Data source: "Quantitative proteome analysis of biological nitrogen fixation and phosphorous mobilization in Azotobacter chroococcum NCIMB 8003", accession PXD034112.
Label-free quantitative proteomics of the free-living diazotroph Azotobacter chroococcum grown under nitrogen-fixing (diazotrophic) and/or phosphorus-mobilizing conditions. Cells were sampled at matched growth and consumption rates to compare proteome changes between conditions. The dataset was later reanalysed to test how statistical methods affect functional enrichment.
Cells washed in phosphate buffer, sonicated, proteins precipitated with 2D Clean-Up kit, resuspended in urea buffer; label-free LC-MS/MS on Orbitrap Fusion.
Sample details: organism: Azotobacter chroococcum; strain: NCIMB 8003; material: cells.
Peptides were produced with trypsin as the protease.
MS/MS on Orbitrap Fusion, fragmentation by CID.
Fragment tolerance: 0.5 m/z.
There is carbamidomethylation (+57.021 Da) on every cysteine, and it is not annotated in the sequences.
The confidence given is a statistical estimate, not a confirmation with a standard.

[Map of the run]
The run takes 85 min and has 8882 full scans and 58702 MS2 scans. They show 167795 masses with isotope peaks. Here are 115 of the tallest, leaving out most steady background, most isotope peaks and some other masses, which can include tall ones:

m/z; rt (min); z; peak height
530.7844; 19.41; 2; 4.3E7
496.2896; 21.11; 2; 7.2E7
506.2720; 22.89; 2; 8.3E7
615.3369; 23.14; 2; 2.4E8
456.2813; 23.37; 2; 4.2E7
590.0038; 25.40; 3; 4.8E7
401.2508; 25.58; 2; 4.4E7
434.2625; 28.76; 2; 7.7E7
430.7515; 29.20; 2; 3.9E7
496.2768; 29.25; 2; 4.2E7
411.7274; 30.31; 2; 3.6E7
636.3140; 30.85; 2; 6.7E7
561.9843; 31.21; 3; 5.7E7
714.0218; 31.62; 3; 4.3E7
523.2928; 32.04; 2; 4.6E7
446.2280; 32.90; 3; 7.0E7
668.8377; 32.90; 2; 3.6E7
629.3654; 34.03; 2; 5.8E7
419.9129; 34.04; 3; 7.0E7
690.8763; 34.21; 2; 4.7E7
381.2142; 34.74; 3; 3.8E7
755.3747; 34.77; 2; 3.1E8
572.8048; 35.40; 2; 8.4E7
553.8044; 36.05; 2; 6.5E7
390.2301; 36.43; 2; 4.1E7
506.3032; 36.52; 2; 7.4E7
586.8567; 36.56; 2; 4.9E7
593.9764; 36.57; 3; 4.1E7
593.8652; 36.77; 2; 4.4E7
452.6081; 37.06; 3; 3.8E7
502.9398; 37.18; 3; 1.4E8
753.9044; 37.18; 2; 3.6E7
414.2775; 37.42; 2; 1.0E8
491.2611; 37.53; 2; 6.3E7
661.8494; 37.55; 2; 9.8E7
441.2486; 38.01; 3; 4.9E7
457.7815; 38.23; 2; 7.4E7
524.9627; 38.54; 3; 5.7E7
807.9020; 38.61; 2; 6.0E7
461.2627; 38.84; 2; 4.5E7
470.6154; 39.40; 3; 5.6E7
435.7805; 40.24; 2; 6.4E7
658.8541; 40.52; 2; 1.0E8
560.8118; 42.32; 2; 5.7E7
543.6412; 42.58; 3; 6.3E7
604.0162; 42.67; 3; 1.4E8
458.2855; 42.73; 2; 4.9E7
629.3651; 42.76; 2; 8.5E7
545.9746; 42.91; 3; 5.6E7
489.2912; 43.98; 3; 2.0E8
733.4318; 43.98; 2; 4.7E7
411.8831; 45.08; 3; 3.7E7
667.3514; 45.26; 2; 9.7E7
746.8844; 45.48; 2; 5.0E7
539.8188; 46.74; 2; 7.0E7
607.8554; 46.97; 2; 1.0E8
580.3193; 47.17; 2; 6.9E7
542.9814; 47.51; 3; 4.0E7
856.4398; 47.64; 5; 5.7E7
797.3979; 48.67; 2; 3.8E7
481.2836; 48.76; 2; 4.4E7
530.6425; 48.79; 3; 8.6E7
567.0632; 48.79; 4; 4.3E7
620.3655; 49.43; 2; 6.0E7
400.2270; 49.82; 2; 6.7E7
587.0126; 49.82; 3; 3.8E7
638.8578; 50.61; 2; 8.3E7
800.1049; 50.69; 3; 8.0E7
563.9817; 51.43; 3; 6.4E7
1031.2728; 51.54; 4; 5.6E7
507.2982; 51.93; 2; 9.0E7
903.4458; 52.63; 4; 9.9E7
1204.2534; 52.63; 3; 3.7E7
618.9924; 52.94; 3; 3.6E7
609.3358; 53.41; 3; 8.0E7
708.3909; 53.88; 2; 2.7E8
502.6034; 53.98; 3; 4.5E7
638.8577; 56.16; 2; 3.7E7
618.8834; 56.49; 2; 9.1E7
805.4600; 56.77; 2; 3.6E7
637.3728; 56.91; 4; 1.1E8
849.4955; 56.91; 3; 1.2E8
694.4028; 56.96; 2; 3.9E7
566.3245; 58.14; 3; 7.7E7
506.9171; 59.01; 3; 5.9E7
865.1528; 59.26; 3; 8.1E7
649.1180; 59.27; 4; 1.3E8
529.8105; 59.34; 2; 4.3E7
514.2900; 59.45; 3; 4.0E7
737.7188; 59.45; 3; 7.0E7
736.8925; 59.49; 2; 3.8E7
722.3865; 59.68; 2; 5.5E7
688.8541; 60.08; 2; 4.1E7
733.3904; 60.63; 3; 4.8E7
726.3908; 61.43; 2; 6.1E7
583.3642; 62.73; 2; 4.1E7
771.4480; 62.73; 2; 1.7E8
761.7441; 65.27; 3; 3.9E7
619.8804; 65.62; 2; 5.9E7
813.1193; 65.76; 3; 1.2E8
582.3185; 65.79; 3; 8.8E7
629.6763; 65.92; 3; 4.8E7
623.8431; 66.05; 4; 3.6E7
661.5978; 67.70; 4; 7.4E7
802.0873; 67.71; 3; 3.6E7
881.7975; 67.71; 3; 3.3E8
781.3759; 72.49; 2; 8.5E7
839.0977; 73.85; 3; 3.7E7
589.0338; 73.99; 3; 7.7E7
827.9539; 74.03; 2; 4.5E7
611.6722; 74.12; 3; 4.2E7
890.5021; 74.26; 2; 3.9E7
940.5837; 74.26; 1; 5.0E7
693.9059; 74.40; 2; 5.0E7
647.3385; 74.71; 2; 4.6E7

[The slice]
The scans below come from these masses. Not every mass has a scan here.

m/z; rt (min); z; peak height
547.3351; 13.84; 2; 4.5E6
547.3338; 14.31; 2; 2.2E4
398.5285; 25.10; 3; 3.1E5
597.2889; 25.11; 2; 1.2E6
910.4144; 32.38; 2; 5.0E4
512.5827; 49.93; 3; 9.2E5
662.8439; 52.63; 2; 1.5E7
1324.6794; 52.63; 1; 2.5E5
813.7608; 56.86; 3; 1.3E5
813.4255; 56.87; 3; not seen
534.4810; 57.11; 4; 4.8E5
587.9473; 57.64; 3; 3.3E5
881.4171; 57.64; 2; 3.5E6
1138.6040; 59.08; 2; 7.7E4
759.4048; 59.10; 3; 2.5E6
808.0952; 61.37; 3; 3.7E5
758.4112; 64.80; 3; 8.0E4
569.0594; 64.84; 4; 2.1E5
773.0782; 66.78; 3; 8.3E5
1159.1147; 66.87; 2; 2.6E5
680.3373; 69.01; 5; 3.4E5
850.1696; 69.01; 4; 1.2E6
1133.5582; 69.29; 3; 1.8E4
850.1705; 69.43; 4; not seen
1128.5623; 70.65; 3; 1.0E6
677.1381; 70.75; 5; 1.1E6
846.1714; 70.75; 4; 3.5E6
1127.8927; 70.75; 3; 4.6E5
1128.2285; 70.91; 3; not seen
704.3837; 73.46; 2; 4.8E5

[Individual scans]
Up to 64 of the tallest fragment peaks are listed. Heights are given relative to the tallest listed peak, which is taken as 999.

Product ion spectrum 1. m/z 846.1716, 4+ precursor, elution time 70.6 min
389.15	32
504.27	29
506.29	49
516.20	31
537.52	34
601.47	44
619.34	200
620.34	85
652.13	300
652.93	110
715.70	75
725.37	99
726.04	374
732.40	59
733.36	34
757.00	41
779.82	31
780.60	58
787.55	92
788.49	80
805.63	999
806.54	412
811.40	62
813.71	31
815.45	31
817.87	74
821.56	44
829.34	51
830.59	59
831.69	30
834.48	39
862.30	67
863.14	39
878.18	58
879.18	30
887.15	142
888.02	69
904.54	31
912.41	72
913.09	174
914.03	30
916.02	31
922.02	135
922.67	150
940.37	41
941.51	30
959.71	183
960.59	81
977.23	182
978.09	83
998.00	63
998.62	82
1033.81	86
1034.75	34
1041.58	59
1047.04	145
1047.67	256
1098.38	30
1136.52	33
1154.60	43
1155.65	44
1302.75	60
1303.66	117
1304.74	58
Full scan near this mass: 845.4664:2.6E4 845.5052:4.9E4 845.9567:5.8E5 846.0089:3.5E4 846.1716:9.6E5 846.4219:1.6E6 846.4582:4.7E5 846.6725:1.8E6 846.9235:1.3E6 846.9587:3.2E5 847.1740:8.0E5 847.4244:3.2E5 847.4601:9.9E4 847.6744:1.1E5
Shortlist:
  DKFDIPLKDDELETLPFYRPDENSPEMK	very strong, 99%
Peaks accounted for:
389.15	32	y3-H2O
504.27	29	y4
506.29	49	b4
516.20	31	none
537.52	34	none
601.47	44	none
619.34	200	b5
620.34	85	b5 13C
652.13	300	y16+++
652.93	110	none
715.70	75	none
725.37	99	none
726.04	374	none
732.40	59	none
733.36	34	none
757.00	41	none
779.82	31	none
780.60	58	none
787.55	92	none
788.49	80	none
805.63	999	y13++
806.54	412	none
811.40	62	b7-H2O
813.71	31	none
815.45	31	none
817.87	74	none
821.56	44	none
829.34	51	b7
830.59	59	b14++
831.69	30	none
834.48	39	y7
862.30	67	none
863.14	39	none
878.18	58	none
879.18	30	none
887.15	142	b15++
888.02	69	none
904.54	31	none
912.41	72	y15++
913.09	174	none
914.03	30	none
916.02	31	none
922.02	135	y23+++
922.67	150	none
940.37	41	none
941.51	30	none
959.71	183	y24+++
960.59	81	none
977.23	182	y16++
978.09	83	none
998.00	63	none
998.62	82	none
1033.81	86	y17++
1034.75	34	none
1041.58	59	none
1047.04	145	y26+++
1047.67	256	none
1098.38	30	none
1136.52	33	none
1154.60	43	none
1155.65	44	y19++
1302.75	60	none
1303.66	117	none
1304.74	58	none

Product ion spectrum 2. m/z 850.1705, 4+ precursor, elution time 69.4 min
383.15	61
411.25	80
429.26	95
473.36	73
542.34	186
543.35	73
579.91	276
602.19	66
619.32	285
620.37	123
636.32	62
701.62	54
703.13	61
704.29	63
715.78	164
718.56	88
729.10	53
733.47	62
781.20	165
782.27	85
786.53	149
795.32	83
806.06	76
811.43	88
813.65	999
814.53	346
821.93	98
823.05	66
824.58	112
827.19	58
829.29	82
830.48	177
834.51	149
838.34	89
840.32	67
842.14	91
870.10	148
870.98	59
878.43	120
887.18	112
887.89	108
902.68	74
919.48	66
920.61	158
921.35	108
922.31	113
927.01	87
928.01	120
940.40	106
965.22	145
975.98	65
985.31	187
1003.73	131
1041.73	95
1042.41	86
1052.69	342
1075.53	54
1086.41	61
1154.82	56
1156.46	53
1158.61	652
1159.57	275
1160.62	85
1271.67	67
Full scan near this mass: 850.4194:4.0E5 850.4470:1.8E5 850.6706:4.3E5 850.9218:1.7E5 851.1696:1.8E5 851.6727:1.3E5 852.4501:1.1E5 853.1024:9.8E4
Relative to scan 1, the neutral mass is about 16.00 Da heavier. The peaks in common include that scan's b5, b7, b14++ and b15++. Moved by the same mass, divided by the ion's charge: scan 1's y13++ to 813.65, y15++ to 920.61, y16++ to 985.31, y17++ to 1041.73.
Shortlist:
  DKFDIPLKDDELETLPFYRPDENSPEM(ox)K	strong, 90%
Peaks accounted for:
383.15	61	none
411.25	80	none
429.26	95	none
473.36	73	none
542.34	186	none
543.35	73	none
579.91	276	none
602.19	66	b5-NH3
619.32	285	b5
620.37	123	b5 13C
636.32	62	none
701.62	54	none
703.13	61	none
704.29	63	y6-NH3
715.78	164	none
718.56	88	none
729.10	53	none
733.47	62	none
781.20	165	none
782.27	85	none
786.53	149	none
795.32	83	none
806.06	76	none
811.43	88	b7-H2O
813.65	999	y13++
814.53	346	none
821.93	98	none
823.05	66	none
824.58	112	none
827.19	58	none
829.29	82	b7
830.48	177	b14++
834.51	149	none
838.34	89	none
840.32	67	none
842.14	91	none
870.10	148	y14++
870.98	59	none
878.43	120	none
887.18	112	b15++
887.89	108	none
902.68	74	none
919.48	66	none
920.61	158	y15++
921.35	108	none
922.31	113	none
927.01	87	none
928.01	120	none
940.40	106	none
965.22	145	y8 or y24+++
975.98	65	y16-H2O++
985.31	187	y16++
1003.73	131	none
1041.73	95	y17++
1042.41	86	none
1052.69	342	none
1075.53	54	none
1086.41	61	none
1154.82	56	none
1156.46	53	none
1158.61	652	none
1159.57	275	none
1160.62	85	none
1271.67	67	none

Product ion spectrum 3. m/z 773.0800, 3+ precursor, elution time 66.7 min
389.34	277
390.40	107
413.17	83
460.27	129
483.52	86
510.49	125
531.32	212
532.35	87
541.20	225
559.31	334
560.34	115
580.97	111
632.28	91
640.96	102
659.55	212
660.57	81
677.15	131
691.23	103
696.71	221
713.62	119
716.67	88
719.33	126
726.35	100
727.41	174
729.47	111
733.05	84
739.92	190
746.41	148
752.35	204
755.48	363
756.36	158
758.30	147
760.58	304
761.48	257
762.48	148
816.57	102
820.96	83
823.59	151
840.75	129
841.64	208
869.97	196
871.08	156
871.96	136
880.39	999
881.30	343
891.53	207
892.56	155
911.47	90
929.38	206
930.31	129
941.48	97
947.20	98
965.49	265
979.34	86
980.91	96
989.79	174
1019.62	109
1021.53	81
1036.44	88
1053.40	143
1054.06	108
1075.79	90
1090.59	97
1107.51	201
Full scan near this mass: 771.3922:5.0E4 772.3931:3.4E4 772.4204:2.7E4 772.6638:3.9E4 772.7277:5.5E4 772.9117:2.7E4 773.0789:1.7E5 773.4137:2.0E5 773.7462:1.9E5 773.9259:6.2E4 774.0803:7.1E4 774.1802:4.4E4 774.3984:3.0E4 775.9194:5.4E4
Shortlist:
  VLQSMPALTAQSAQMTQAALEK	very strong, 99%
Peaks accounted for:
389.34	277	y3
390.40	107	none
413.17	83	none
460.27	129	y4
483.52	86	none
510.49	125	y9++
531.32	212	y5 or a5
532.35	87	none
541.20	225	none
559.31	334	b5
560.34	115	b5 13C
580.97	111	none
632.28	91	none
640.96	102	none
659.55	212	y6
660.57	81	y6 13C
677.15	131	none
691.23	103	none
696.71	221	none
713.62	119	none
716.67	88	none
719.33	126	none
726.35	100	none
727.41	174	b7
729.47	111	none
733.05	84	none
739.92	190	none
746.41	148	none
752.35	204	none
755.48	363	none
756.36	158	none
758.30	147	none
760.58	304	y7
761.48	257	none
762.48	148	none
816.57	102	none
820.96	83	none
823.59	151	none
840.75	129	none
841.64	208	none
869.97	196	none
871.08	156	none
871.96	136	none
880.39	999	y17++
881.30	343	none
891.53	207	y8
892.56	155	none
911.47	90	none
929.38	206	none
930.31	129	none
941.48	97	b9
947.20	98	none
965.49	265	none
979.34	86	none
980.91	96	none
989.79	174	none
1019.62	109	y9
1021.53	81	b20++
1036.44	88	none
1053.40	143	none
1054.06	108	none
1075.79	90	none
1090.59	97	y10
1107.51	201	none

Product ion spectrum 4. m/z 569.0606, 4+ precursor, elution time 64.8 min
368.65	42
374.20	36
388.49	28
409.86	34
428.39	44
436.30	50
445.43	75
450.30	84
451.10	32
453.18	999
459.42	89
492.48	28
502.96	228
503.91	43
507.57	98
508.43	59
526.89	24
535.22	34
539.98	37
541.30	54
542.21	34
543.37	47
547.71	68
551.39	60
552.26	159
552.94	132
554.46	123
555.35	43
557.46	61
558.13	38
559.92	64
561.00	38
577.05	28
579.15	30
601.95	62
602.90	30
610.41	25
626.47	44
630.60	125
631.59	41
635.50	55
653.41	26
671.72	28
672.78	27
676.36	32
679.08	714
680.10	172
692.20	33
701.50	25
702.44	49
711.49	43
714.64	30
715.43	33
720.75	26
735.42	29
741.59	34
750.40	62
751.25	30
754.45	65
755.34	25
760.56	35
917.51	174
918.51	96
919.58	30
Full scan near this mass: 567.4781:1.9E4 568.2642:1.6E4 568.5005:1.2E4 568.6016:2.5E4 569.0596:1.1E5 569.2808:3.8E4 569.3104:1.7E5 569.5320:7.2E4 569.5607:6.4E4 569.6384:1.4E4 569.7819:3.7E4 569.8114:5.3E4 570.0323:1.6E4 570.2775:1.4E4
Shortlist:
  LKYTFTYPGVVGEFPGWRR	very strong, 99%
Peaks accounted for:
368.65	42	none
374.20	36	none
388.49	28	none
409.86	34	none
428.39	44	none
436.30	50	none
445.43	75	none
450.30	84	none
451.10	32	none
453.18	999	y12+++
459.42	89	b7++
492.48	28	none
502.96	228	y8++
503.91	43	none
507.57	98	y13+++ or b8++
508.43	59	none
526.89	24	none
535.22	34	none
539.98	37	none
541.30	54	none
542.21	34	none
543.37	47	none
547.71	68	none
551.39	60	none
552.26	159	y9++
552.94	132	none
554.46	123	none
555.35	43	none
557.46	61	none
558.13	38	none
559.92	64	none
561.00	38	none
577.05	28	none
579.15	30	none
601.95	62	none
602.90	30	none
610.41	25	none
626.47	44	none
630.60	125	y11++
631.59	41	none
635.50	55	none
653.41	26	none
671.72	28	none
672.78	27	none
676.36	32	none
679.08	714	y12++
680.10	172	none
692.20	33	none
701.50	25	none
702.44	49	none
711.49	43	none
714.64	30	none
715.43	33	none
720.75	26	none
735.42	29	none
741.59	34	none
750.40	62	none
751.25	30	none
754.45	65	b6
755.34	25	b6 13C
760.56	35	none
917.51	174	b7
918.51	96	b7 13C
919.58	30	none

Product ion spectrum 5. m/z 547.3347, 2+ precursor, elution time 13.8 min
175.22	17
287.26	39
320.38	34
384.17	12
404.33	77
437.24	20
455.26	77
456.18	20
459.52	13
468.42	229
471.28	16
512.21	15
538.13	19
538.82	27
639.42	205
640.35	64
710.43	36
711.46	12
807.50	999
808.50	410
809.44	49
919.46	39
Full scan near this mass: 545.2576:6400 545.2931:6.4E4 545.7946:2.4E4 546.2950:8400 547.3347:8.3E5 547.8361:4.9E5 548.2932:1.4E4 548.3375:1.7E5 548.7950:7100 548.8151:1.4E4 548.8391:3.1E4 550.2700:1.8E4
Shortlist:
  SAKPAPAPAKR	very strong, 99%
Peaks accounted for:
175.22	17	none
287.26	39	b3
320.38	34	y6++
384.17	12	none
404.33	77	y8++
437.24	20	b5-H2O
455.26	77	b5
456.18	20	b5 13C
459.52	13	none
468.42	229	y9++
471.28	16	y4
512.21	15	none
538.13	19	none
538.82	27	none
639.42	205	y6
640.35	64	y6 13C
710.43	36	y7
711.46	12	y7 13C
807.50	999	y8
808.50	410	y8 13C
809.44	49	none
919.46	39	b10

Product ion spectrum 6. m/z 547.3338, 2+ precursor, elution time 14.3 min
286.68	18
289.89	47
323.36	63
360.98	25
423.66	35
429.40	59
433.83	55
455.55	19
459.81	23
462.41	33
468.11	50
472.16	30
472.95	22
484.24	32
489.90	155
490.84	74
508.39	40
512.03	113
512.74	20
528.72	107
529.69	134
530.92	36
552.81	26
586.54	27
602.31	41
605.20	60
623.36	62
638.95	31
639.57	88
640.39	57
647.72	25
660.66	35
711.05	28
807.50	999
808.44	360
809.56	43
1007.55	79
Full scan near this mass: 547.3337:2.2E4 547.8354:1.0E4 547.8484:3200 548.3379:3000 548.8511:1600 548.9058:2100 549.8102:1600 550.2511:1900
Shortlist:
  SAKPAPAPAKR	strong, 95%
Peaks accounted for:
286.68	18	none
289.89	47	none
323.36	63	none
360.98	25	none
423.66	35	none
429.40	59	none
433.83	55	none
455.55	19	none
459.81	23	none
462.41	33	none
468.11	50	none
472.16	30	none
472.95	22	none
484.24	32	none
489.90	155	none
490.84	74	none
508.39	40	none
512.03	113	none
512.74	20	none
528.72	107	none
529.69	134	none
530.92	36	none
552.81	26	none
586.54	27	none
602.31	41	none
605.20	60	none
623.36	62	b7
638.95	31	none
639.57	88	y6
640.39	57	none
647.72	25	none
660.66	35	none
711.05	28	none
807.50	999	y8
808.44	360	y8 13C
809.56	43	none
1007.55	79	none

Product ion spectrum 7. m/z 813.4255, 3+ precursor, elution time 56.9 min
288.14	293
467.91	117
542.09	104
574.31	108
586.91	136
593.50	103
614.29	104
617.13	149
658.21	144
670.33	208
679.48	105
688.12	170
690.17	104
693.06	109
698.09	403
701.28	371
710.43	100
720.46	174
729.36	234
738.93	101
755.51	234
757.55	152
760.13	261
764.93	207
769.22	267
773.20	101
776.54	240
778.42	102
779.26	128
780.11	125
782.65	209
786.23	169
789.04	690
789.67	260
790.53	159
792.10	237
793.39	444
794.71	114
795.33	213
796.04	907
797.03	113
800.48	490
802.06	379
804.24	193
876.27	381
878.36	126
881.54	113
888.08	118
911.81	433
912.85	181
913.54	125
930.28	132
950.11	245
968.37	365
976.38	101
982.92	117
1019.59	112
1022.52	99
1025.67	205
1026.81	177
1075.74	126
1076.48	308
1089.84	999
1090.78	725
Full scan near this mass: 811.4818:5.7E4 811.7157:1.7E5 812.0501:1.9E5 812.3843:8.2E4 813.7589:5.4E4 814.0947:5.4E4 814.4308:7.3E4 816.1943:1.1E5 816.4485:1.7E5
Shortlist:
  LM(ox)GADIALENPREVGGEPVADIR	very strong, 99%
Peaks accounted for:
288.14	293	y2
467.91	117	none
542.09	104	none
574.31	108	none
586.91	136	none
593.50	103	none
614.29	104	none
617.13	149	b6
658.21	144	none
670.33	208	y6 or b7-H2O
679.48	105	none
688.12	170	none
690.17	104	none
693.06	109	none
698.09	403	y13++
701.28	371	none
710.43	100	none
720.46	174	none
729.36	234	none
738.93	101	none
755.51	234	none
757.55	152	none
760.13	261	none
764.93	207	none
769.22	267	none
773.20	101	none
776.54	240	none
778.42	102	none
779.26	128	none
780.11	125	none
782.65	209	none
786.23	169	none
789.04	690	none
789.67	260	none
790.53	159	none
792.10	237	b15++
793.39	444	none
794.71	114	none
795.33	213	none
796.04	907	none
797.03	113	none
800.48	490	none
802.06	379	none
804.24	193	none
876.27	381	y16++
878.36	126	none
881.54	113	none
888.08	118	none
911.81	433	y17++
912.85	181	none
913.54	125	y9
930.28	132	b9
950.11	245	none
968.37	365	y18++
976.38	101	none
982.92	117	b19++
1019.59	112	none
1022.52	99	none
1025.67	205	y19++
1026.81	177	none
1075.74	126	none
1076.48	308	b21++
1089.84	999	y21++
1090.78	725	none

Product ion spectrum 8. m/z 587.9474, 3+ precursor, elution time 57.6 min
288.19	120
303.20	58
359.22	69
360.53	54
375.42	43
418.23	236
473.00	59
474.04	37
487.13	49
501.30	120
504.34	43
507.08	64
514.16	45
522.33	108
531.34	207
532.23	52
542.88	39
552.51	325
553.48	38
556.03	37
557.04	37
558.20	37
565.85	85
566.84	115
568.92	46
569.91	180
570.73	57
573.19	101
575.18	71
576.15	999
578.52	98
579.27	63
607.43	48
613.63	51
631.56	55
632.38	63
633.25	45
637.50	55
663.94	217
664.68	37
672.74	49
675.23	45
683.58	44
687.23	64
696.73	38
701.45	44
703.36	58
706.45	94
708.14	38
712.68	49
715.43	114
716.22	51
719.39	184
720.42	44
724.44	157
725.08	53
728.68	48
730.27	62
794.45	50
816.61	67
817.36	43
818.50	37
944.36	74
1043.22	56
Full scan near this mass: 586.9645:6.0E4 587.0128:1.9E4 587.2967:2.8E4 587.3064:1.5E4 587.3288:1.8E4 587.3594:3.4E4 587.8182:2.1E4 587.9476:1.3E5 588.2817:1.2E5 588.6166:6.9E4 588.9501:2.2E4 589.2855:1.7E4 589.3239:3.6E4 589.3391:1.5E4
Shortlist:
  DAQWGEGAEVSTLDGAR	very strong, 99%
Peaks accounted for:
288.19	120	none
303.20	58	y3
359.22	69	none
360.53	54	none
375.42	43	none
418.23	236	y4
473.00	59	none
474.04	37	none
487.13	49	none
501.30	120	b4
504.34	43	none
507.08	64	none
514.16	45	none
522.33	108	b10++
531.34	207	y5
532.23	52	y5 13C
542.88	39	none
552.51	325	none
553.48	38	none
556.03	37	none
557.04	37	none
558.20	37	none
565.85	85	b11++
566.84	115	none
568.92	46	none
569.91	180	none
570.73	57	none
573.19	101	none
575.18	71	none
576.15	999	none
578.52	98	none
579.27	63	none
607.43	48	none
613.63	51	none
631.56	55	none
632.38	63	y6
633.25	45	none
637.50	55	none
663.94	217	b13-H2O++
664.68	37	none
672.74	49	none
675.23	45	none
683.58	44	none
687.23	64	b6
696.73	38	none
701.45	44	none
703.36	58	none
706.45	94	none
708.14	38	none
712.68	49	none
715.43	114	y14-H2O++
716.22	51	none
719.39	184	y7
720.42	44	y7 13C
724.44	157	y14++
725.08	53	none
728.68	48	none
730.27	62	none
794.45	50	none
816.61	67	none
817.36	43	none
818.50	37	none
944.36	74	b9
1043.22	56	none

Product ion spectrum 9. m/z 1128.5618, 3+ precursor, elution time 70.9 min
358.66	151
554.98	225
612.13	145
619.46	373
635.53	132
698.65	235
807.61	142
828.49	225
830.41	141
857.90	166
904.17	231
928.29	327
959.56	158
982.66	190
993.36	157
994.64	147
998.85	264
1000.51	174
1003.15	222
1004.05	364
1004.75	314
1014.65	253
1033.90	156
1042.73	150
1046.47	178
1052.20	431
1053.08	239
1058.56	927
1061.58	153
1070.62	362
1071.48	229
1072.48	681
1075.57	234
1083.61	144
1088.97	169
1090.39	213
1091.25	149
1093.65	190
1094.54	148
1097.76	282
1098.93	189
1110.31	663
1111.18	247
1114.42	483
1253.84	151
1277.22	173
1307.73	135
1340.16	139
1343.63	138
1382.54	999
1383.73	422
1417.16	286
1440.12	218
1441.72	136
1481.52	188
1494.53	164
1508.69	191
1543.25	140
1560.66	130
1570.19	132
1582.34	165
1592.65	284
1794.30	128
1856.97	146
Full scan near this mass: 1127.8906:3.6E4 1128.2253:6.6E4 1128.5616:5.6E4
Shortlist:
  DKFDIPLKDDELETLPFYRPDENSPEMK via the M+2 peak	moderate, 80%
  anything else	very weak, 20%
Peaks accounted for:
358.66	151	b6++
554.98	225	none
612.13	145	none
619.46	373	b5
635.53	132	none
698.65	235	none
807.61	142	none
828.49	225	none
830.41	141	b14++
857.90	166	none
904.17	231	none
928.29	327	none
959.56	158	y24+++
982.66	190	none
993.36	157	none
994.64	147	none
998.85	264	none
1000.51	174	none
1003.15	222	none
1004.05	364	none
1004.75	314	none
1014.65	253	none
1033.90	156	y17++
1042.73	150	none
1046.47	178	y9
1052.20	431	none
1053.08	239	none
1058.56	927	none
1061.58	153	none
1070.62	362	none
1071.48	229	none
1072.48	681	b9
1075.57	234	none
1083.61	144	none
1088.97	169	none
1090.39	213	b18++
1091.25	149	none
1093.65	190	none
1094.54	148	none
1097.76	282	none
1098.93	189	none
1110.31	663	none
1111.18	247	none
1114.42	483	none
1253.84	151	none
1277.22	173	y21++
1307.73	135	none
1340.16	139	none
1343.63	138	none
1382.54	999	y23++
1383.73	422	none
1417.16	286	none
1440.12	218	b24++
1441.72	136	none
1481.52	188	none
1494.53	164	none
1508.69	191	none
1543.25	140	none
1560.66	130	none
1570.19	132	y26++
1582.34	165	none
1592.65	284	y13-NH3
1794.30	128	none
1856.97	146	none

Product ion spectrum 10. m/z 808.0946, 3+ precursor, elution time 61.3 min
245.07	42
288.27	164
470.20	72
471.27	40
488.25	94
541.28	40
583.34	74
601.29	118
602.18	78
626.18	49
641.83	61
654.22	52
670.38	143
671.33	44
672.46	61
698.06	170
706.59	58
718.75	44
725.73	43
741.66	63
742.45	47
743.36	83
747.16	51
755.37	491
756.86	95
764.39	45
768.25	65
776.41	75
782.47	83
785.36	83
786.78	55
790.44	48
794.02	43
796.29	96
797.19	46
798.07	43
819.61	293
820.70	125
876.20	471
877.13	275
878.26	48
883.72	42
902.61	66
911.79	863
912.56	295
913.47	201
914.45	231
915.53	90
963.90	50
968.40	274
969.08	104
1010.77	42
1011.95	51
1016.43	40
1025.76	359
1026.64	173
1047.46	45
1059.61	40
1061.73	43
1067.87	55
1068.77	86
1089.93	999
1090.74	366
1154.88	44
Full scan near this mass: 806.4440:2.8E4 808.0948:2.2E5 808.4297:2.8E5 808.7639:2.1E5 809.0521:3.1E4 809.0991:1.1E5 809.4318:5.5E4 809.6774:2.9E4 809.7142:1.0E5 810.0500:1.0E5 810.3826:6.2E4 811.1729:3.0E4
Relative to scan 7, this peptide measures about 15.99 Da lighter. The peaks in common include that scan's y2, y9, y13++, y16++, y17++, y18++, y19++ and y21++. Moved by the same mass: that scan's b6 to 601.29, b9 to 914.45.
Shortlist:
  LMGADIALENPREVGGEPVADIR	very strong, 99%
Peaks accounted for:
245.07	42	b2
288.27	164	y2
470.20	72	b5-H2O
471.27	40	none
488.25	94	b5
541.28	40	none
583.34	74	b6-H2O
601.29	118	b6
602.18	78	none
626.18	49	none
641.83	61	none
654.22	52	b7-H2O
670.38	143	y6
671.33	44	y6 13C
672.46	61	b7
698.06	170	y13++
706.59	58	none
718.75	44	none
725.73	43	none
741.66	63	none
742.45	47	none
743.36	83	none
747.16	51	none
755.37	491	b14++ or y14++
756.86	95	none
764.39	45	none
768.25	65	none
776.41	75	none
782.47	83	y7-NH3
785.36	83	b8
786.78	55	none
790.44	48	none
794.02	43	none
796.29	96	none
797.19	46	none
798.07	43	none
819.61	293	y15++
820.70	125	none
876.20	471	y16++
877.13	275	none
878.26	48	none
883.72	42	none
902.61	66	none
911.79	863	y17++
912.56	295	none
913.47	201	y9
914.45	231	b9
915.53	90	b9 13C
963.90	50	none
968.40	274	y18++
969.08	104	none
1010.77	42	none
1011.95	51	none
1016.43	40	none
1025.76	359	y19++
1026.64	173	none
1047.46	45	none
1059.61	40	none
1061.73	43	none
1067.87	55	none
1068.77	86	none
1089.93	999	y21++
1090.74	366	none
1154.88	44	none

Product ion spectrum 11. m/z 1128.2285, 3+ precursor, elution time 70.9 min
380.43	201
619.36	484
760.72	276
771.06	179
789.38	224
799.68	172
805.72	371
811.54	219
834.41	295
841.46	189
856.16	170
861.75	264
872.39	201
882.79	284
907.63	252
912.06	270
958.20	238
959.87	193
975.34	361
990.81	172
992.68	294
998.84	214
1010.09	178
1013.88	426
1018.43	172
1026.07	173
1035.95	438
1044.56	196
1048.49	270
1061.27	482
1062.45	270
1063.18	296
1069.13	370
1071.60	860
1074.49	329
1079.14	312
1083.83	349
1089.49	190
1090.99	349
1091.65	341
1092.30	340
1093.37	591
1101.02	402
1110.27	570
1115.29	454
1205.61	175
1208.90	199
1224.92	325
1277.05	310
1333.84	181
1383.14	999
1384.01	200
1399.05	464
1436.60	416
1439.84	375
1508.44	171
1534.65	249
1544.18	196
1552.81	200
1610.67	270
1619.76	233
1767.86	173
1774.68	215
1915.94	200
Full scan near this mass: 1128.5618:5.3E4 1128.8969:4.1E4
Shortlist:
  DKFDIPLKDDELETLPFYRPDENSPEMK via the M+1 peak	strong, 90%
Peaks accounted for:
380.43	201	none
619.36	484	b5
760.72	276	none
771.06	179	y19+++ or b13-H2O++
789.38	224	none
799.68	172	none
805.72	371	none
811.54	219	b7-H2O
834.41	295	y7
841.46	189	none
856.16	170	none
861.75	264	y14++
872.39	201	none
882.79	284	none
907.63	252	none
912.06	270	none
958.20	238	none
959.87	193	y24+++
975.34	361	none
990.81	172	none
992.68	294	b25+++
998.84	214	none
1010.09	178	none
1013.88	426	none
1018.43	172	none
1026.07	173	none
1035.95	438	none
1044.56	196	a9
1048.49	270	none
1061.27	482	none
1062.45	270	none
1063.18	296	none
1069.13	370	none
1071.60	860	none
1074.49	329	none
1079.14	312	b27+++
1083.83	349	none
1089.49	190	none
1090.99	349	b18++
1091.65	341	none
1092.30	340	none
1093.37	591	none
1101.02	402	none
1110.27	570	none
1115.29	454	none
1205.61	175	none
1208.90	199	none
1224.92	325	none
1277.05	310	y21++
1333.84	181	y22++
1383.14	999	none
1384.01	200	none
1399.05	464	none
1436.60	416	none
1439.84	375	b24++
1508.44	171	none
1534.65	249	none
1544.18	196	none
1552.81	200	b26++
1610.67	270	none
1619.76	233	none
1767.86	173	none
1774.68	215	none
1915.94	200	none

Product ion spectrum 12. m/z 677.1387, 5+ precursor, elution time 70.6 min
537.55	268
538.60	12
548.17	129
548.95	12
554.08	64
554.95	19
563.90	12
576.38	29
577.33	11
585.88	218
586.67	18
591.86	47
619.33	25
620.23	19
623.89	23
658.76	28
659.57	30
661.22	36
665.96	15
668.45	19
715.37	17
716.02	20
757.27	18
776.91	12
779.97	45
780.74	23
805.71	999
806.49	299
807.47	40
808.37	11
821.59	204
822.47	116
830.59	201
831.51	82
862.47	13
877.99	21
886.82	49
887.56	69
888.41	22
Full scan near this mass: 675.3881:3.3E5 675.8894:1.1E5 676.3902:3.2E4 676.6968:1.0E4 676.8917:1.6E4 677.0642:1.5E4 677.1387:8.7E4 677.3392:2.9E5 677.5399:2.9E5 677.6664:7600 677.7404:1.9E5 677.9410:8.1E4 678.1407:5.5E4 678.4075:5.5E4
The same neutral mass as scan 1, at another charge and at about the same time. Shared peaks include that scan's b5, b14++ and y13++.
Shortlist:
  DKFDIPLKDDELETLPFYRPDENSPEMK	strong, 90%
Peaks accounted for:
537.55	268	none
538.60	12	none
548.17	129	none
548.95	12	none
554.08	64	none
554.95	19	none
563.90	12	none
576.38	29	none
577.33	11	none
585.88	218	none
586.67	18	none
591.86	47	none
619.33	25	b5
620.23	19	none
623.89	23	none
658.76	28	none
659.57	30	none
661.22	36	none
665.96	15	none
668.45	19	none
715.37	17	none
716.02	20	none
757.27	18	none
776.91	12	none
779.97	45	none
780.74	23	none
805.71	999	y13++
806.49	299	none
807.47	40	none
808.37	11	none
821.59	204	b14-H2O++
822.47	116	none
830.59	201	b14++
831.51	82	none
862.47	13	none
877.99	21	none
886.82	49	none
887.56	69	none
888.41	22	none

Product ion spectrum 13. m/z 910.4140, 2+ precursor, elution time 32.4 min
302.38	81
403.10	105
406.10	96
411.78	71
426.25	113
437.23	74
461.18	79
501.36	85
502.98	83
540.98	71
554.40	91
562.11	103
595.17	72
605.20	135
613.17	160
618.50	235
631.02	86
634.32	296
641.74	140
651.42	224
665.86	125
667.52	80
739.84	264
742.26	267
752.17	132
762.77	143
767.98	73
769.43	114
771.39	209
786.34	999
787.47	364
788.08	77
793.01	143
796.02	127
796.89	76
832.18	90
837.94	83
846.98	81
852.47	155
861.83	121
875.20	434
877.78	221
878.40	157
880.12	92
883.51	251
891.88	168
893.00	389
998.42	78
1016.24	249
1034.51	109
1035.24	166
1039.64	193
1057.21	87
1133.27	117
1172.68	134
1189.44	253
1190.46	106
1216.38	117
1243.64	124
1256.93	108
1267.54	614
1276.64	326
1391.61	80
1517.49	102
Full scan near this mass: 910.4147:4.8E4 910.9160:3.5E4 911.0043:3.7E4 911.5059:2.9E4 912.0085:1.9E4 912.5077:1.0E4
Shortlist:
  DWQGGSGTSGTPASQGGNR	strong, 90%
Peaks accounted for:
302.38	81	none
403.10	105	y4
406.10	96	none
411.78	71	none
426.25	113	none
437.23	74	none
461.18	79	none
501.36	85	none
502.98	83	none
540.98	71	none
554.40	91	none
562.11	103	none
595.17	72	y13++
605.20	135	none
613.17	160	b6-H2O
618.50	235	y6
631.02	86	b6
634.32	296	none
641.74	140	none
651.42	224	none
665.86	125	none
667.52	80	y15++
739.84	264	none
742.26	267	none
752.17	132	none
762.77	143	none
767.98	73	none
769.43	114	y8-NH3
771.39	209	b8-H2O
786.34	999	y8
787.47	364	y8 13C
788.08	77	none
793.01	143	none
796.02	127	none
796.89	76	none
832.18	90	none
837.94	83	none
846.98	81	none
852.47	155	none
861.83	121	none
875.20	434	none
877.78	221	none
878.40	157	none
880.12	92	none
883.51	251	none
891.88	168	none
893.00	389	none
998.42	78	none
1016.24	249	none
1034.51	109	b11
1035.24	166	none
1039.64	193	none
1057.21	87	none
1133.27	117	none
1172.68	134	none
1189.44	253	y13
1190.46	106	y13 13C
1216.38	117	none
1243.64	124	none
1256.93	108	none
1267.54	614	none
1276.64	326	y14
1391.61	80	none
1517.49	102	none

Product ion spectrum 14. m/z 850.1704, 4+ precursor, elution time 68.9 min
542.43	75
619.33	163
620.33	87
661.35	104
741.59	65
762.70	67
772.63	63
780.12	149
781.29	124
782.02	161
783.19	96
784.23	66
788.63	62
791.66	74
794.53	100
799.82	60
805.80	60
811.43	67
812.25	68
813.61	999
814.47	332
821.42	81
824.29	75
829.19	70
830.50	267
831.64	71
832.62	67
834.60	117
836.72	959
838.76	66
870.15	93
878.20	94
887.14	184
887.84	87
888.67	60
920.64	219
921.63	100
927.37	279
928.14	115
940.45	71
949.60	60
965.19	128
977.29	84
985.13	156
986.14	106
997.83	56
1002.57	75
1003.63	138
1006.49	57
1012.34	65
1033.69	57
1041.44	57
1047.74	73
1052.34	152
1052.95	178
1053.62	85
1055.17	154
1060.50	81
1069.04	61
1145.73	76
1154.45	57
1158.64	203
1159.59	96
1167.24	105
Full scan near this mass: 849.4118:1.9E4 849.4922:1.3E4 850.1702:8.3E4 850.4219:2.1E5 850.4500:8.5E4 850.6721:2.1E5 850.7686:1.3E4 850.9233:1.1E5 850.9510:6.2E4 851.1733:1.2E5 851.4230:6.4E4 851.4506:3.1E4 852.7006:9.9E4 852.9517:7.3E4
The same precursor as scan 2. Recurring here: that scan's b5, b14++, b15++, y13++, y14++, y15++, y16++ and y17++.
Shortlist:
  DKFDIPLKDDELETLPFYRPDENSPEM(ox)K	strong, 90%
Peaks accounted for:
542.43	75	none
619.33	163	b5
620.33	87	b5 13C
661.35	104	none
741.59	65	none
762.70	67	none
772.63	63	none
780.12	149	b13++
781.29	124	none
782.02	161	none
783.19	96	none
784.23	66	none
788.63	62	none
791.66	74	none
794.53	100	none
799.82	60	none
805.80	60	none
811.43	67	b7-H2O
812.25	68	none
813.61	999	y13++
814.47	332	none
821.42	81	b14-H2O++
824.29	75	none
829.19	70	none
830.50	267	b14++
831.64	71	none
832.62	67	none
834.60	117	none
836.72	959	none
838.76	66	none
870.15	93	y14++
878.20	94	none
887.14	184	b15++
887.84	87	none
888.67	60	none
920.64	219	y15++
921.63	100	none
927.37	279	none
928.14	115	none
940.45	71	none
949.60	60	none
965.19	128	y8 or y24+++
977.29	84	none
985.13	156	y16++
986.14	106	none
997.83	56	none
1002.57	75	none
1003.63	138	none
1006.49	57	none
1012.34	65	none
1033.69	57	none
1041.44	57	y17++
1047.74	73	none
1052.34	152	y26+++
1052.95	178	none
1053.62	85	none
1055.17	154	none
1060.50	81	none
1069.04	61	none
1145.73	76	none
1154.45	57	none
1158.64	203	none
1159.59	96	none
1167.24	105	none

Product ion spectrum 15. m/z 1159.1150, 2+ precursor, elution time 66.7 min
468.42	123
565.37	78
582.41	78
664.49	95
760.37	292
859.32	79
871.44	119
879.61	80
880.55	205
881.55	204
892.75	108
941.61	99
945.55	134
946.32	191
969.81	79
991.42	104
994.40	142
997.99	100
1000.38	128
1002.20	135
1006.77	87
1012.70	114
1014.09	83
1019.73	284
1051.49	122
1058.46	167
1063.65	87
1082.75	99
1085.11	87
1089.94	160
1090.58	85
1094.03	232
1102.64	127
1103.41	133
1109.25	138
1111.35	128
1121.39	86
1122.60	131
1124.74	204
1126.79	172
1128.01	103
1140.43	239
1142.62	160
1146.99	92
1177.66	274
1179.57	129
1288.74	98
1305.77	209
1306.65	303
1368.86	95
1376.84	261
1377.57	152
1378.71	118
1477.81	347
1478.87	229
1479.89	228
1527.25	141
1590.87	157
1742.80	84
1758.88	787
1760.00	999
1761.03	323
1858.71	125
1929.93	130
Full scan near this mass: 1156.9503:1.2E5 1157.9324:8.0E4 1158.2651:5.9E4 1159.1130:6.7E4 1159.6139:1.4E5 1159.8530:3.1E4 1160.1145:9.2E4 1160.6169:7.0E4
The same neutral mass as scan 3, in a different charge state and at about the same time. Shared peaks include that scan's b9, y7, y9 and y10.
Shortlist:
  VLQSMPALTAQSAQMTQAALEK	very strong, 99%
Peaks accounted for:
468.42	123	none
565.37	78	none
582.41	78	none
664.49	95	none
760.37	292	y7
859.32	79	none
871.44	119	none
879.61	80	none
880.55	205	none
881.55	204	none
892.75	108	none
941.61	99	b9
945.55	134	y18++
946.32	191	none
969.81	79	none
991.42	104	none
994.40	142	none
997.99	100	none
1000.38	128	none
1002.20	135	none
1006.77	87	none
1012.70	114	b10
1014.09	83	none
1019.73	284	y9
1051.49	122	none
1058.46	167	none
1063.65	87	none
1082.75	99	none
1085.11	87	none
1089.94	160	none
1090.58	85	y10
1094.03	232	none
1102.64	127	none
1103.41	133	none
1109.25	138	none
1111.35	128	none
1121.39	86	none
1122.60	131	b11-H2O
1124.74	204	none
1126.79	172	none
1128.01	103	none
1140.43	239	none
1142.62	160	none
1146.99	92	none
1177.66	274	y11
1179.57	129	none
1288.74	98	y12-NH3
1305.77	209	y12
1306.65	303	none
1368.86	95	none
1376.84	261	y13
1377.57	152	none
1378.71	118	none
1477.81	347	y14
1478.87	229	y14 13C
1479.89	228	none
1527.25	141	none
1590.87	157	y15
1742.80	84	none
1758.88	787	y17
1760.00	999	y17 13C
1761.03	323	none
1858.71	125	none
1929.93	130	none

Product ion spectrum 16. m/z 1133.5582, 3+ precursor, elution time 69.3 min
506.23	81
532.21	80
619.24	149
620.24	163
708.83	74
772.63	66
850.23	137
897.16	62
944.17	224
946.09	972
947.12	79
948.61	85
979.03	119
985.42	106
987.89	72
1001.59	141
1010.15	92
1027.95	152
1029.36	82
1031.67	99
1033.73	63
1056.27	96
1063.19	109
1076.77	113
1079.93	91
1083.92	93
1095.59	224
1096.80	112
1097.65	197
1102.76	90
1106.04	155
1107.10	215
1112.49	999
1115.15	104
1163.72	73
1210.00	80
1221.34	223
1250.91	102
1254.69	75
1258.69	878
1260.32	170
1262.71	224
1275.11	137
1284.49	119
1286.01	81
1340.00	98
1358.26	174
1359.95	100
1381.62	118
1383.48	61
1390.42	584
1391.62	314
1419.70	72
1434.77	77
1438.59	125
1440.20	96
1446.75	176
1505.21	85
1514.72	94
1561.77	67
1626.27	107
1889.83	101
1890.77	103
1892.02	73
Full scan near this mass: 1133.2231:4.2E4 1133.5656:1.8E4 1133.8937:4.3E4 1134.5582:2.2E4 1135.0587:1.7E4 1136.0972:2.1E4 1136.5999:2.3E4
Shortlist:
  DKFDIPLKDDELETLPFYRPDENSPEM(ox)K via the M+1 peak	strong, 90%
Peaks accounted for:
506.23	81	b4
532.21	80	none
619.24	149	b5
620.24	163	none
708.83	74	none
772.63	66	none
850.23	137	y7
897.16	62	none
944.17	224	none
946.09	972	none
947.12	79	none
948.61	85	none
979.03	119	none
985.42	106	y16++
987.89	72	none
1001.59	141	none
1010.15	92	none
1027.95	152	none
1029.36	82	none
1031.67	99	none
1033.73	63	none
1056.27	96	none
1063.19	109	none
1076.77	113	none
1079.93	91	none
1083.92	93	none
1095.59	224	none
1096.80	112	none
1097.65	197	none
1102.76	90	none
1106.04	155	y18++
1107.10	215	none
1112.49	999	none
1115.15	104	none
1163.72	73	y19++
1210.00	80	none
1221.34	223	y20++
1250.91	102	none
1254.69	75	none
1258.69	878	none
1260.32	170	none
1262.71	224	none
1275.11	137	b21++
1284.49	119	none
1286.01	81	none
1340.00	98	none
1358.26	174	none
1359.95	100	none
1381.62	118	y11
1383.48	61	none
1390.42	584	y23++
1391.62	314	none
1419.70	72	none
1434.77	77	none
1438.59	125	none
1440.20	96	none
1446.75	176	y24++
1505.21	85	none
1514.72	94	none
1561.77	67	none
1626.27	107	b27++
1889.83	101	none
1890.77	103	none
1892.02	73	none

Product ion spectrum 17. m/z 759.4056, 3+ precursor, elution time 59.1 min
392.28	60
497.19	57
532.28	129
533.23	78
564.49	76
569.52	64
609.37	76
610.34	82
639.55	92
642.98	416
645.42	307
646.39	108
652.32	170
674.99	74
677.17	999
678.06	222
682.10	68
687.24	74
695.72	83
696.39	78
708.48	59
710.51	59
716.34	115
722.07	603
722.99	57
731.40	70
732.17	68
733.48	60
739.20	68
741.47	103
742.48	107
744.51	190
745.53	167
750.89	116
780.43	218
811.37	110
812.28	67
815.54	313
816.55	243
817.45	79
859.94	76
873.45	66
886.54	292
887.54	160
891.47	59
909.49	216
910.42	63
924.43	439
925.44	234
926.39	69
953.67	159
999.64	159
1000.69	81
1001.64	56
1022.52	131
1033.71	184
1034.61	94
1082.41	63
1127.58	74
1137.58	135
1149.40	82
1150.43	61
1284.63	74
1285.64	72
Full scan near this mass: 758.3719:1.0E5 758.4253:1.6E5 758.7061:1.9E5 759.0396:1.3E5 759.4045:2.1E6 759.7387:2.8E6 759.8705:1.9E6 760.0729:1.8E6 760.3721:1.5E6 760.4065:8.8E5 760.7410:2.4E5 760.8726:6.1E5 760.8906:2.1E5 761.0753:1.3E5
Shortlist:
  IPCSTYSDPQKLAAVIQQTR	very strong, 99%
Peaks accounted for:
392.28	60	none
497.19	57	none
532.28	129	y4
533.23	78	none
564.49	76	y10++
569.52	64	none
609.37	76	none
610.34	82	none
639.55	92	b11++
642.98	416	none
645.42	307	y5
646.39	108	y5 13C
652.32	170	none
674.99	74	none
677.17	999	y12++
678.06	222	none
682.10	68	none
687.24	74	none
695.72	83	none
696.39	78	none
708.48	59	none
710.51	59	none
716.34	115	none
722.07	603	y19+++
722.99	57	none
731.40	70	b13++
732.17	68	none
733.48	60	none
739.20	68	none
741.47	103	none
742.48	107	none
744.51	190	y6
745.53	167	none
750.89	116	none
780.43	218	none
811.37	110	none
812.28	67	none
815.54	313	y7
816.55	243	none
817.45	79	none
859.94	76	none
873.45	66	none
886.54	292	y8
887.54	160	y8 13C
891.47	59	none
909.49	216	none
910.42	63	none
924.43	439	b8
925.44	234	b8 13C
926.39	69	none
953.67	159	y17++
999.64	159	y9
1000.69	81	y9 13C
1001.64	56	none
1022.52	131	none
1033.71	184	y18++
1034.61	94	none
1082.41	63	none
1127.58	74	none
1137.58	135	none
1149.40	82	b10
1150.43	61	b10 13C
1284.63	74	none
1285.64	72	none

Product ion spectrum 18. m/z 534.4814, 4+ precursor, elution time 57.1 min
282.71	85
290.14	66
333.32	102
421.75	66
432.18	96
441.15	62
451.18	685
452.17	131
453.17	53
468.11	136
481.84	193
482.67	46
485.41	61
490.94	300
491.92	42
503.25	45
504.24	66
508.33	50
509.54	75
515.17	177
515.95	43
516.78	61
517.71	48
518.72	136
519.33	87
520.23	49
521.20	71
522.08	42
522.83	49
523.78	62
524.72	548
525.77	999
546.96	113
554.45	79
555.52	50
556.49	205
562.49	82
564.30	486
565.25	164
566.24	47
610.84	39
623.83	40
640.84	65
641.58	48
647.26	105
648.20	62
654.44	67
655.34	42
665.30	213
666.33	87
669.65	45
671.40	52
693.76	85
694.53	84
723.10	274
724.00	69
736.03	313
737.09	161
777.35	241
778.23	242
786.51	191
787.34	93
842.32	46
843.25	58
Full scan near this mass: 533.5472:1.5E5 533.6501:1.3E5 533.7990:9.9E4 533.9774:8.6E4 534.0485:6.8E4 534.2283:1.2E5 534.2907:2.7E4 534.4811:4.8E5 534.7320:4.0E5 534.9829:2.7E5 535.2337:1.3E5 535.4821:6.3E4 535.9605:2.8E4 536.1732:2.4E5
Shortlist: no peptide assigned

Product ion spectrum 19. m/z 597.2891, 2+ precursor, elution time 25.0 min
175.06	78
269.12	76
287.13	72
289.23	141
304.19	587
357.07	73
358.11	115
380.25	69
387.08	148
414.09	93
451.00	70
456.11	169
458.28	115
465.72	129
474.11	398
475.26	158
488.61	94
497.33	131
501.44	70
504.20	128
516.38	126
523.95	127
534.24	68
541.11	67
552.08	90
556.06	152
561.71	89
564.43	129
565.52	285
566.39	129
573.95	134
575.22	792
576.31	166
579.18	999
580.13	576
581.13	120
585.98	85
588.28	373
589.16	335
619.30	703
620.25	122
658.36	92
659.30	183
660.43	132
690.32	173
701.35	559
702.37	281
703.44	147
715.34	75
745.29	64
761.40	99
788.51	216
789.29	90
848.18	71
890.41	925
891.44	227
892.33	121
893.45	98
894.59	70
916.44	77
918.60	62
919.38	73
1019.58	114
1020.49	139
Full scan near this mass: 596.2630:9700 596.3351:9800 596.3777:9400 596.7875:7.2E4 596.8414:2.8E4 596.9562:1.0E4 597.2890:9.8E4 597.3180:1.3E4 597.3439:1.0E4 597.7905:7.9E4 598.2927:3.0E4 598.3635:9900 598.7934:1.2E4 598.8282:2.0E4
Shortlist:
  FRAEDAAEER	very strong, 99%
Peaks accounted for:
175.06	78	y1
269.12	76	none
287.13	72	none
289.23	141	none
304.19	587	y2 or b2
357.07	73	b3-H2O
358.11	115	b3-NH3
380.25	69	none
387.08	148	none
414.09	93	none
451.00	70	none
456.11	169	none
458.28	115	none
465.72	129	none
474.11	398	none
475.26	158	none
488.61	94	none
497.33	131	none
501.44	70	none
504.20	128	y4 or b4
516.38	126	none
523.95	127	y9++
534.24	68	none
541.11	67	none
552.08	90	none
556.06	152	none
561.71	89	none
564.43	129	none
565.52	285	none
566.39	129	none
573.95	134	none
575.22	792	y5
576.31	166	y5 13C
579.18	999	none
580.13	576	none
581.13	120	none
585.98	85	none
588.28	373	prec-H2O++
589.16	335	none
619.30	703	b5
620.25	122	b5 13C
658.36	92	none
659.30	183	none
660.43	132	none
690.32	173	y6 or b6
701.35	559	none
702.37	281	none
703.44	147	none
715.34	75	none
745.29	64	none
761.40	99	b7
788.51	216	none
789.29	90	none
848.18	71	none
890.41	925	y8
891.44	227	y8 13C
892.33	121	none
893.45	98	none
894.59	70	none
916.44	77	none
918.60	62	none
919.38	73	none
1019.58	114	b9
1020.49	139	none

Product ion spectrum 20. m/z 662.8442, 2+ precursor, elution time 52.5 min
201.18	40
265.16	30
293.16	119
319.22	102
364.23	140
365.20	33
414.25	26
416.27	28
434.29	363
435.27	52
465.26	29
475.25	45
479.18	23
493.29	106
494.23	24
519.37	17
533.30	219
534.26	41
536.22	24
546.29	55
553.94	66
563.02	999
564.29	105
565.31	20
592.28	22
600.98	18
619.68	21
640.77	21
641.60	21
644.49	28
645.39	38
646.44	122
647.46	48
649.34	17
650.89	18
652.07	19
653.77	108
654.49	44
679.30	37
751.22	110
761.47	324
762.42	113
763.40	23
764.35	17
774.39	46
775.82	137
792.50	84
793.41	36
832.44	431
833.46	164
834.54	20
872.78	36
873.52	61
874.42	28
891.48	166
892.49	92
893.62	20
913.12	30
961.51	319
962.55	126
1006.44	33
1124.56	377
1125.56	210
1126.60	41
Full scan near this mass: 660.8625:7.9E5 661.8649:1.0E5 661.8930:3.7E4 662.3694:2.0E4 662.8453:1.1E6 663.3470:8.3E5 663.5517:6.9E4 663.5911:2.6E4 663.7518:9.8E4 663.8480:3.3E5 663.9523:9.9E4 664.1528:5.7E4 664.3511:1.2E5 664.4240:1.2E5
Shortlist:
  SLYEADLVDTAK	very strong, 99%
Peaks accounted for:
201.18	40	none
265.16	30	none
293.16	119	none
319.22	102	y3
364.23	140	b3
365.20	33	b3 13C
414.25	26	none
416.27	28	y4-H2O
434.29	363	y4
435.27	52	y4 13C
465.26	29	a4
475.25	45	b4-H2O
479.18	23	none
493.29	106	b4
494.23	24	b4 13C
519.37	17	none
533.30	219	y5
534.26	41	y5 13C
536.22	24	a5
546.29	55	b5-H2O
553.94	66	none
563.02	999	y10++
564.29	105	b5
565.31	20	b5 13C
592.28	22	none
600.98	18	none
619.68	21	none
640.77	21	none
641.60	21	none
644.49	28	none
645.39	38	none
646.44	122	y6
647.46	48	y6 13C
649.34	17	none
650.89	18	none
652.07	19	none
653.77	108	prec-H2O++
654.49	44	none
679.30	37	b6
751.22	110	none
761.47	324	y7
762.42	113	y7 13C
763.40	23	none
764.35	17	none
774.39	46	b7-H2O
775.82	137	none
792.50	84	b7
793.41	36	b7 13C
832.44	431	y8
833.46	164	y8 13C
834.54	20	none
872.78	36	none
873.52	61	b8-H2O
874.42	28	b8-H2O 13C
891.48	166	b8
892.49	92	b8 13C
893.62	20	none
913.12	30	none
961.51	319	y9
962.55	126	y9 13C
1006.44	33	b9
1124.56	377	y10
1125.56	210	y10 13C
1126.60	41	none

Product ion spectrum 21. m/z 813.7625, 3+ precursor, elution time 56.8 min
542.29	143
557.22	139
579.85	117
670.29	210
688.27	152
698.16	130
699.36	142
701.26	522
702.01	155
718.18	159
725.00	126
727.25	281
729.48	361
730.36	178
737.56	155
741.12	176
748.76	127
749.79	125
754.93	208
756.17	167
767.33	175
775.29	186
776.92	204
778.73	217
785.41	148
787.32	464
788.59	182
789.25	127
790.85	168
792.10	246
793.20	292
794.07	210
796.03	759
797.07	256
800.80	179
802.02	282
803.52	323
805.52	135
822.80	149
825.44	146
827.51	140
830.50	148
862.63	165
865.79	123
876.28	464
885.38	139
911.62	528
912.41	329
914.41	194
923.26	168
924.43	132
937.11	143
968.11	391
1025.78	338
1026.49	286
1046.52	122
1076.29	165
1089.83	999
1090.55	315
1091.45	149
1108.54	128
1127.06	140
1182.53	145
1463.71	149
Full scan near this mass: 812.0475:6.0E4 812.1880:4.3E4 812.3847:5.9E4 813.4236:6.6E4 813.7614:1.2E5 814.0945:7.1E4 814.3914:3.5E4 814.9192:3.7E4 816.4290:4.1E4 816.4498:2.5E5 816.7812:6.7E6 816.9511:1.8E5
Shortlist:
  LM(ox)GADIALENPREVGGEPVADIR via the M+1 peak	strong, 85%
  anything else	very weak, 15%
Peaks accounted for:
542.29	143	none
557.22	139	none
579.85	117	none
670.29	210	y6 or b7-H2O
688.27	152	b7
698.16	130	y13++
699.36	142	none
701.26	522	none
702.01	155	none
718.18	159	none
725.00	126	none
727.25	281	none
729.48	361	none
730.36	178	none
737.56	155	none
741.12	176	none
748.76	127	none
749.79	125	none
754.93	208	none
756.17	167	none
767.33	175	none
775.29	186	none
776.92	204	none
778.73	217	none
785.41	148	none
787.32	464	none
788.59	182	none
789.25	127	none
790.85	168	none
792.10	246	b15++
793.20	292	none
794.07	210	none
796.03	759	none
797.07	256	none
800.80	179	none
802.02	282	none
803.52	323	none
805.52	135	none
822.80	149	none
825.44	146	none
827.51	140	none
830.50	148	none
862.63	165	none
865.79	123	none
876.28	464	y16++
885.38	139	none
911.62	528	y17++
912.41	329	none
914.41	194	none
923.26	168	none
924.43	132	none
937.11	143	none
968.11	391	y18++
1025.78	338	y19++
1026.49	286	b10-H2O
1046.52	122	none
1076.29	165	b21++
1089.83	999	y21++
1090.55	315	none
1091.45	149	none
1108.54	128	none
1127.06	140	none
1182.53	145	none
1463.71	149	none

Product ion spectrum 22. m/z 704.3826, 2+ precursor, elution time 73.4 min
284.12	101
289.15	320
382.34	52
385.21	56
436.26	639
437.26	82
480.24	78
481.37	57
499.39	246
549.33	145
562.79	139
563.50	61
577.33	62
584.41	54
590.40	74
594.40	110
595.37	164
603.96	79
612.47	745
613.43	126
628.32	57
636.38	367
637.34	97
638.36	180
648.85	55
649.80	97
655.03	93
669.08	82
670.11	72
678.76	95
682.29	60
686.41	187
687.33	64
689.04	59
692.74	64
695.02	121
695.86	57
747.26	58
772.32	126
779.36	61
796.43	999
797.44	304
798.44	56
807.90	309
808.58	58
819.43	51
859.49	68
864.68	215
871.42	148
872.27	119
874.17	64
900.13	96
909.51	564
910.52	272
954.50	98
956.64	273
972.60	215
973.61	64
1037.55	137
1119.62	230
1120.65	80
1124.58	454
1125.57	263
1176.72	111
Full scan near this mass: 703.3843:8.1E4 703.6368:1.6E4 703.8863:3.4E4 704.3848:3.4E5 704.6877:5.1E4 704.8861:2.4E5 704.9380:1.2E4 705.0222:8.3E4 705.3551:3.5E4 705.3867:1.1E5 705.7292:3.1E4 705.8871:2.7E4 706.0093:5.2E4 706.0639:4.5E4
Shortlist:
  ALVSQICSLFGGR	very strong, 99%
Peaks accounted for:
284.12	101	b3
289.15	320	y3
382.34	52	none
385.21	56	none
436.26	639	y4
437.26	82	y4 13C
480.24	78	none
481.37	57	none
499.39	246	b5
549.33	145	y5
562.79	139	y10++
563.50	61	none
577.33	62	none
584.41	54	a6
590.40	74	none
594.40	110	b6-H2O
595.37	164	b6-NH3
603.96	79	none
612.47	745	b6 or y11++
613.43	126	none
628.32	57	none
636.38	367	y6
637.34	97	y6 13C
638.36	180	none
648.85	55	none
649.80	97	none
655.03	93	none
669.08	82	y12++
670.11	72	none
678.76	95	none
682.29	60	none
686.41	187	none
687.33	64	none
689.04	59	none
692.74	64	none
695.02	121	none
695.86	57	none
747.26	58	none
772.32	126	b7
779.36	61	y7-NH3
796.43	999	y7
797.44	304	y7 13C
798.44	56	none
807.90	309	none
808.58	58	none
819.43	51	none
859.49	68	b8
864.68	215	none
871.42	148	none
872.27	119	none
874.17	64	none
900.13	96	none
909.51	564	y8
910.52	272	y8 13C
954.50	98	b9-H2O
956.64	273	none
972.60	215	b9
973.61	64	b9 13C
1037.55	137	y9
1119.62	230	b10
1120.65	80	b10 13C
1124.58	454	y10
1125.57	263	y10 13C
1176.72	111	b11

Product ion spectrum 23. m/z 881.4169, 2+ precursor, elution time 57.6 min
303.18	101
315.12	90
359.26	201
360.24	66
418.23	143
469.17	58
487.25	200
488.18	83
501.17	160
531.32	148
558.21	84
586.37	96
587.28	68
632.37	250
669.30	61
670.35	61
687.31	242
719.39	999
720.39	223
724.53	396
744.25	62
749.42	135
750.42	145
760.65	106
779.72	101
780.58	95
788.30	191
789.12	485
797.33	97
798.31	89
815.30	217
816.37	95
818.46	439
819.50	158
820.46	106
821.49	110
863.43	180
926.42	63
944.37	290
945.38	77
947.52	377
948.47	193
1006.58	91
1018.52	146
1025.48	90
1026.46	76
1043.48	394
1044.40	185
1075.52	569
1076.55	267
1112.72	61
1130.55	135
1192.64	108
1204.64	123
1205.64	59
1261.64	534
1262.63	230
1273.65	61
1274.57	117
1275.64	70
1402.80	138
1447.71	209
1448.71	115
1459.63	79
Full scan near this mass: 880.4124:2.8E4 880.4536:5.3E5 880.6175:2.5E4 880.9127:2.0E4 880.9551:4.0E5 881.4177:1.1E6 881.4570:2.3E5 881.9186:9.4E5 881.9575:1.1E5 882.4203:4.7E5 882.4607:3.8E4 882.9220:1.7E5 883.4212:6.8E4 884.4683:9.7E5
Same neutral mass as scan 8, in a different charge state and at about the same time. Recurring here: that scan's b6, b9, y3, y4, y5, y6, y7 and y14++.
Shortlist:
  DAQWGEGAEVSTLDGAR	very strong, 99%
Peaks accounted for:
303.18	101	y3
315.12	90	b3
359.26	201	none
360.24	66	none
418.23	143	y4
469.17	58	none
487.25	200	none
488.18	83	none
501.17	160	b4
531.32	148	y5
558.21	84	b5
586.37	96	none
587.28	68	none
632.37	250	y6
669.30	61	b6-H2O
670.35	61	b6-NH3
687.31	242	b6
719.39	999	y7
720.39	223	y7 13C
724.53	396	y14++
744.25	62	b7
749.42	135	none
750.42	145	none
760.65	106	none
779.72	101	none
780.58	95	none
788.30	191	y15++
789.12	485	none
797.33	97	b8-H2O
798.31	89	none
815.30	217	b8
816.37	95	b8 13C
818.46	439	y8
819.50	158	y8 13C
820.46	106	none
821.49	110	none
863.43	180	none
926.42	63	b9-H2O
944.37	290	b9
945.38	77	b9 13C
947.52	377	y9
948.47	193	y9 13C
1006.58	91	none
1018.52	146	y10
1025.48	90	b10-H2O
1026.46	76	none
1043.48	394	b10
1044.40	185	b10 13C
1075.52	569	y11
1076.55	267	y11 13C
1112.72	61	none
1130.55	135	b11
1192.64	108	none
1204.64	123	y12
1205.64	59	y12 13C
1261.64	534	y13
1262.63	230	y13 13C
1273.65	61	none
1274.57	117	none
1275.64	70	none
1402.80	138	none
1447.71	209	y14
1448.71	115	y14 13C
1459.63	79	b14

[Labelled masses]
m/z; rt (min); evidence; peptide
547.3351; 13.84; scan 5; SAKPAPAPAKR
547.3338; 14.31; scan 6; SAKPAPAPAKR
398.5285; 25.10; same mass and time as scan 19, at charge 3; FRAEDAAEER
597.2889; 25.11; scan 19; FRAEDAAEER
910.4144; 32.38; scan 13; DWQGGSGTSGTPASQGGNR
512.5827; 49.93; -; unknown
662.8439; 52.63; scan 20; SLYEADLVDTAK
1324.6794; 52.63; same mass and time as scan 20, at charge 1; SLYEADLVDTAK
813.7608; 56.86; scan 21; LM(ox)GADIALENPREVGGEPVADIR via the M+1 peak
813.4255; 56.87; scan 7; LM(ox)GADIALENPREVGGEPVADIR
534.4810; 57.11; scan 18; unknown
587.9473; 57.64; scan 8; DAQWGEGAEVSTLDGAR
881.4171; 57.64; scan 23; DAQWGEGAEVSTLDGAR
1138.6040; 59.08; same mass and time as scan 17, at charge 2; IPCSTYSDPQKLAAVIQQTR
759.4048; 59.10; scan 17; IPCSTYSDPQKLAAVIQQTR
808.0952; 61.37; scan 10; LMGADIALENPREVGGEPVADIR
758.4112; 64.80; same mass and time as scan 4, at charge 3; LKYTFTYPGVVGEFPGWRR
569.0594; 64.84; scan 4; LKYTFTYPGVVGEFPGWRR
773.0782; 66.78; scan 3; VLQSMPALTAQSAQMTQAALEK
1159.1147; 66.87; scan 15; VLQSMPALTAQSAQMTQAALEK
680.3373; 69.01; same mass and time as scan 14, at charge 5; DKFDIPLKDDELETLPFYRPDENSPEM(ox)K
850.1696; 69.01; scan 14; DKFDIPLKDDELETLPFYRPDENSPEM(ox)K
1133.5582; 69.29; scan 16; DKFDIPLKDDELETLPFYRPDENSPEM(ox)K via the M+1 peak
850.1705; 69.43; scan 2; DKFDIPLKDDELETLPFYRPDENSPEM(ox)K
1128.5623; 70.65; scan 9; DKFDIPLKDDELETLPFYRPDENSPEMK via the M+2 peak (uncertain)
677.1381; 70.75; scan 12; DKFDIPLKDDELETLPFYRPDENSPEMK
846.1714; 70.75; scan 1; DKFDIPLKDDELETLPFYRPDENSPEMK
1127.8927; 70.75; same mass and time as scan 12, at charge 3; DKFDIPLKDDELETLPFYRPDENSPEMK
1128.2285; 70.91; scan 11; DKFDIPLKDDELETLPFYRPDENSPEMK via the M+1 peak
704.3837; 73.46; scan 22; ALVSQICSLFGGR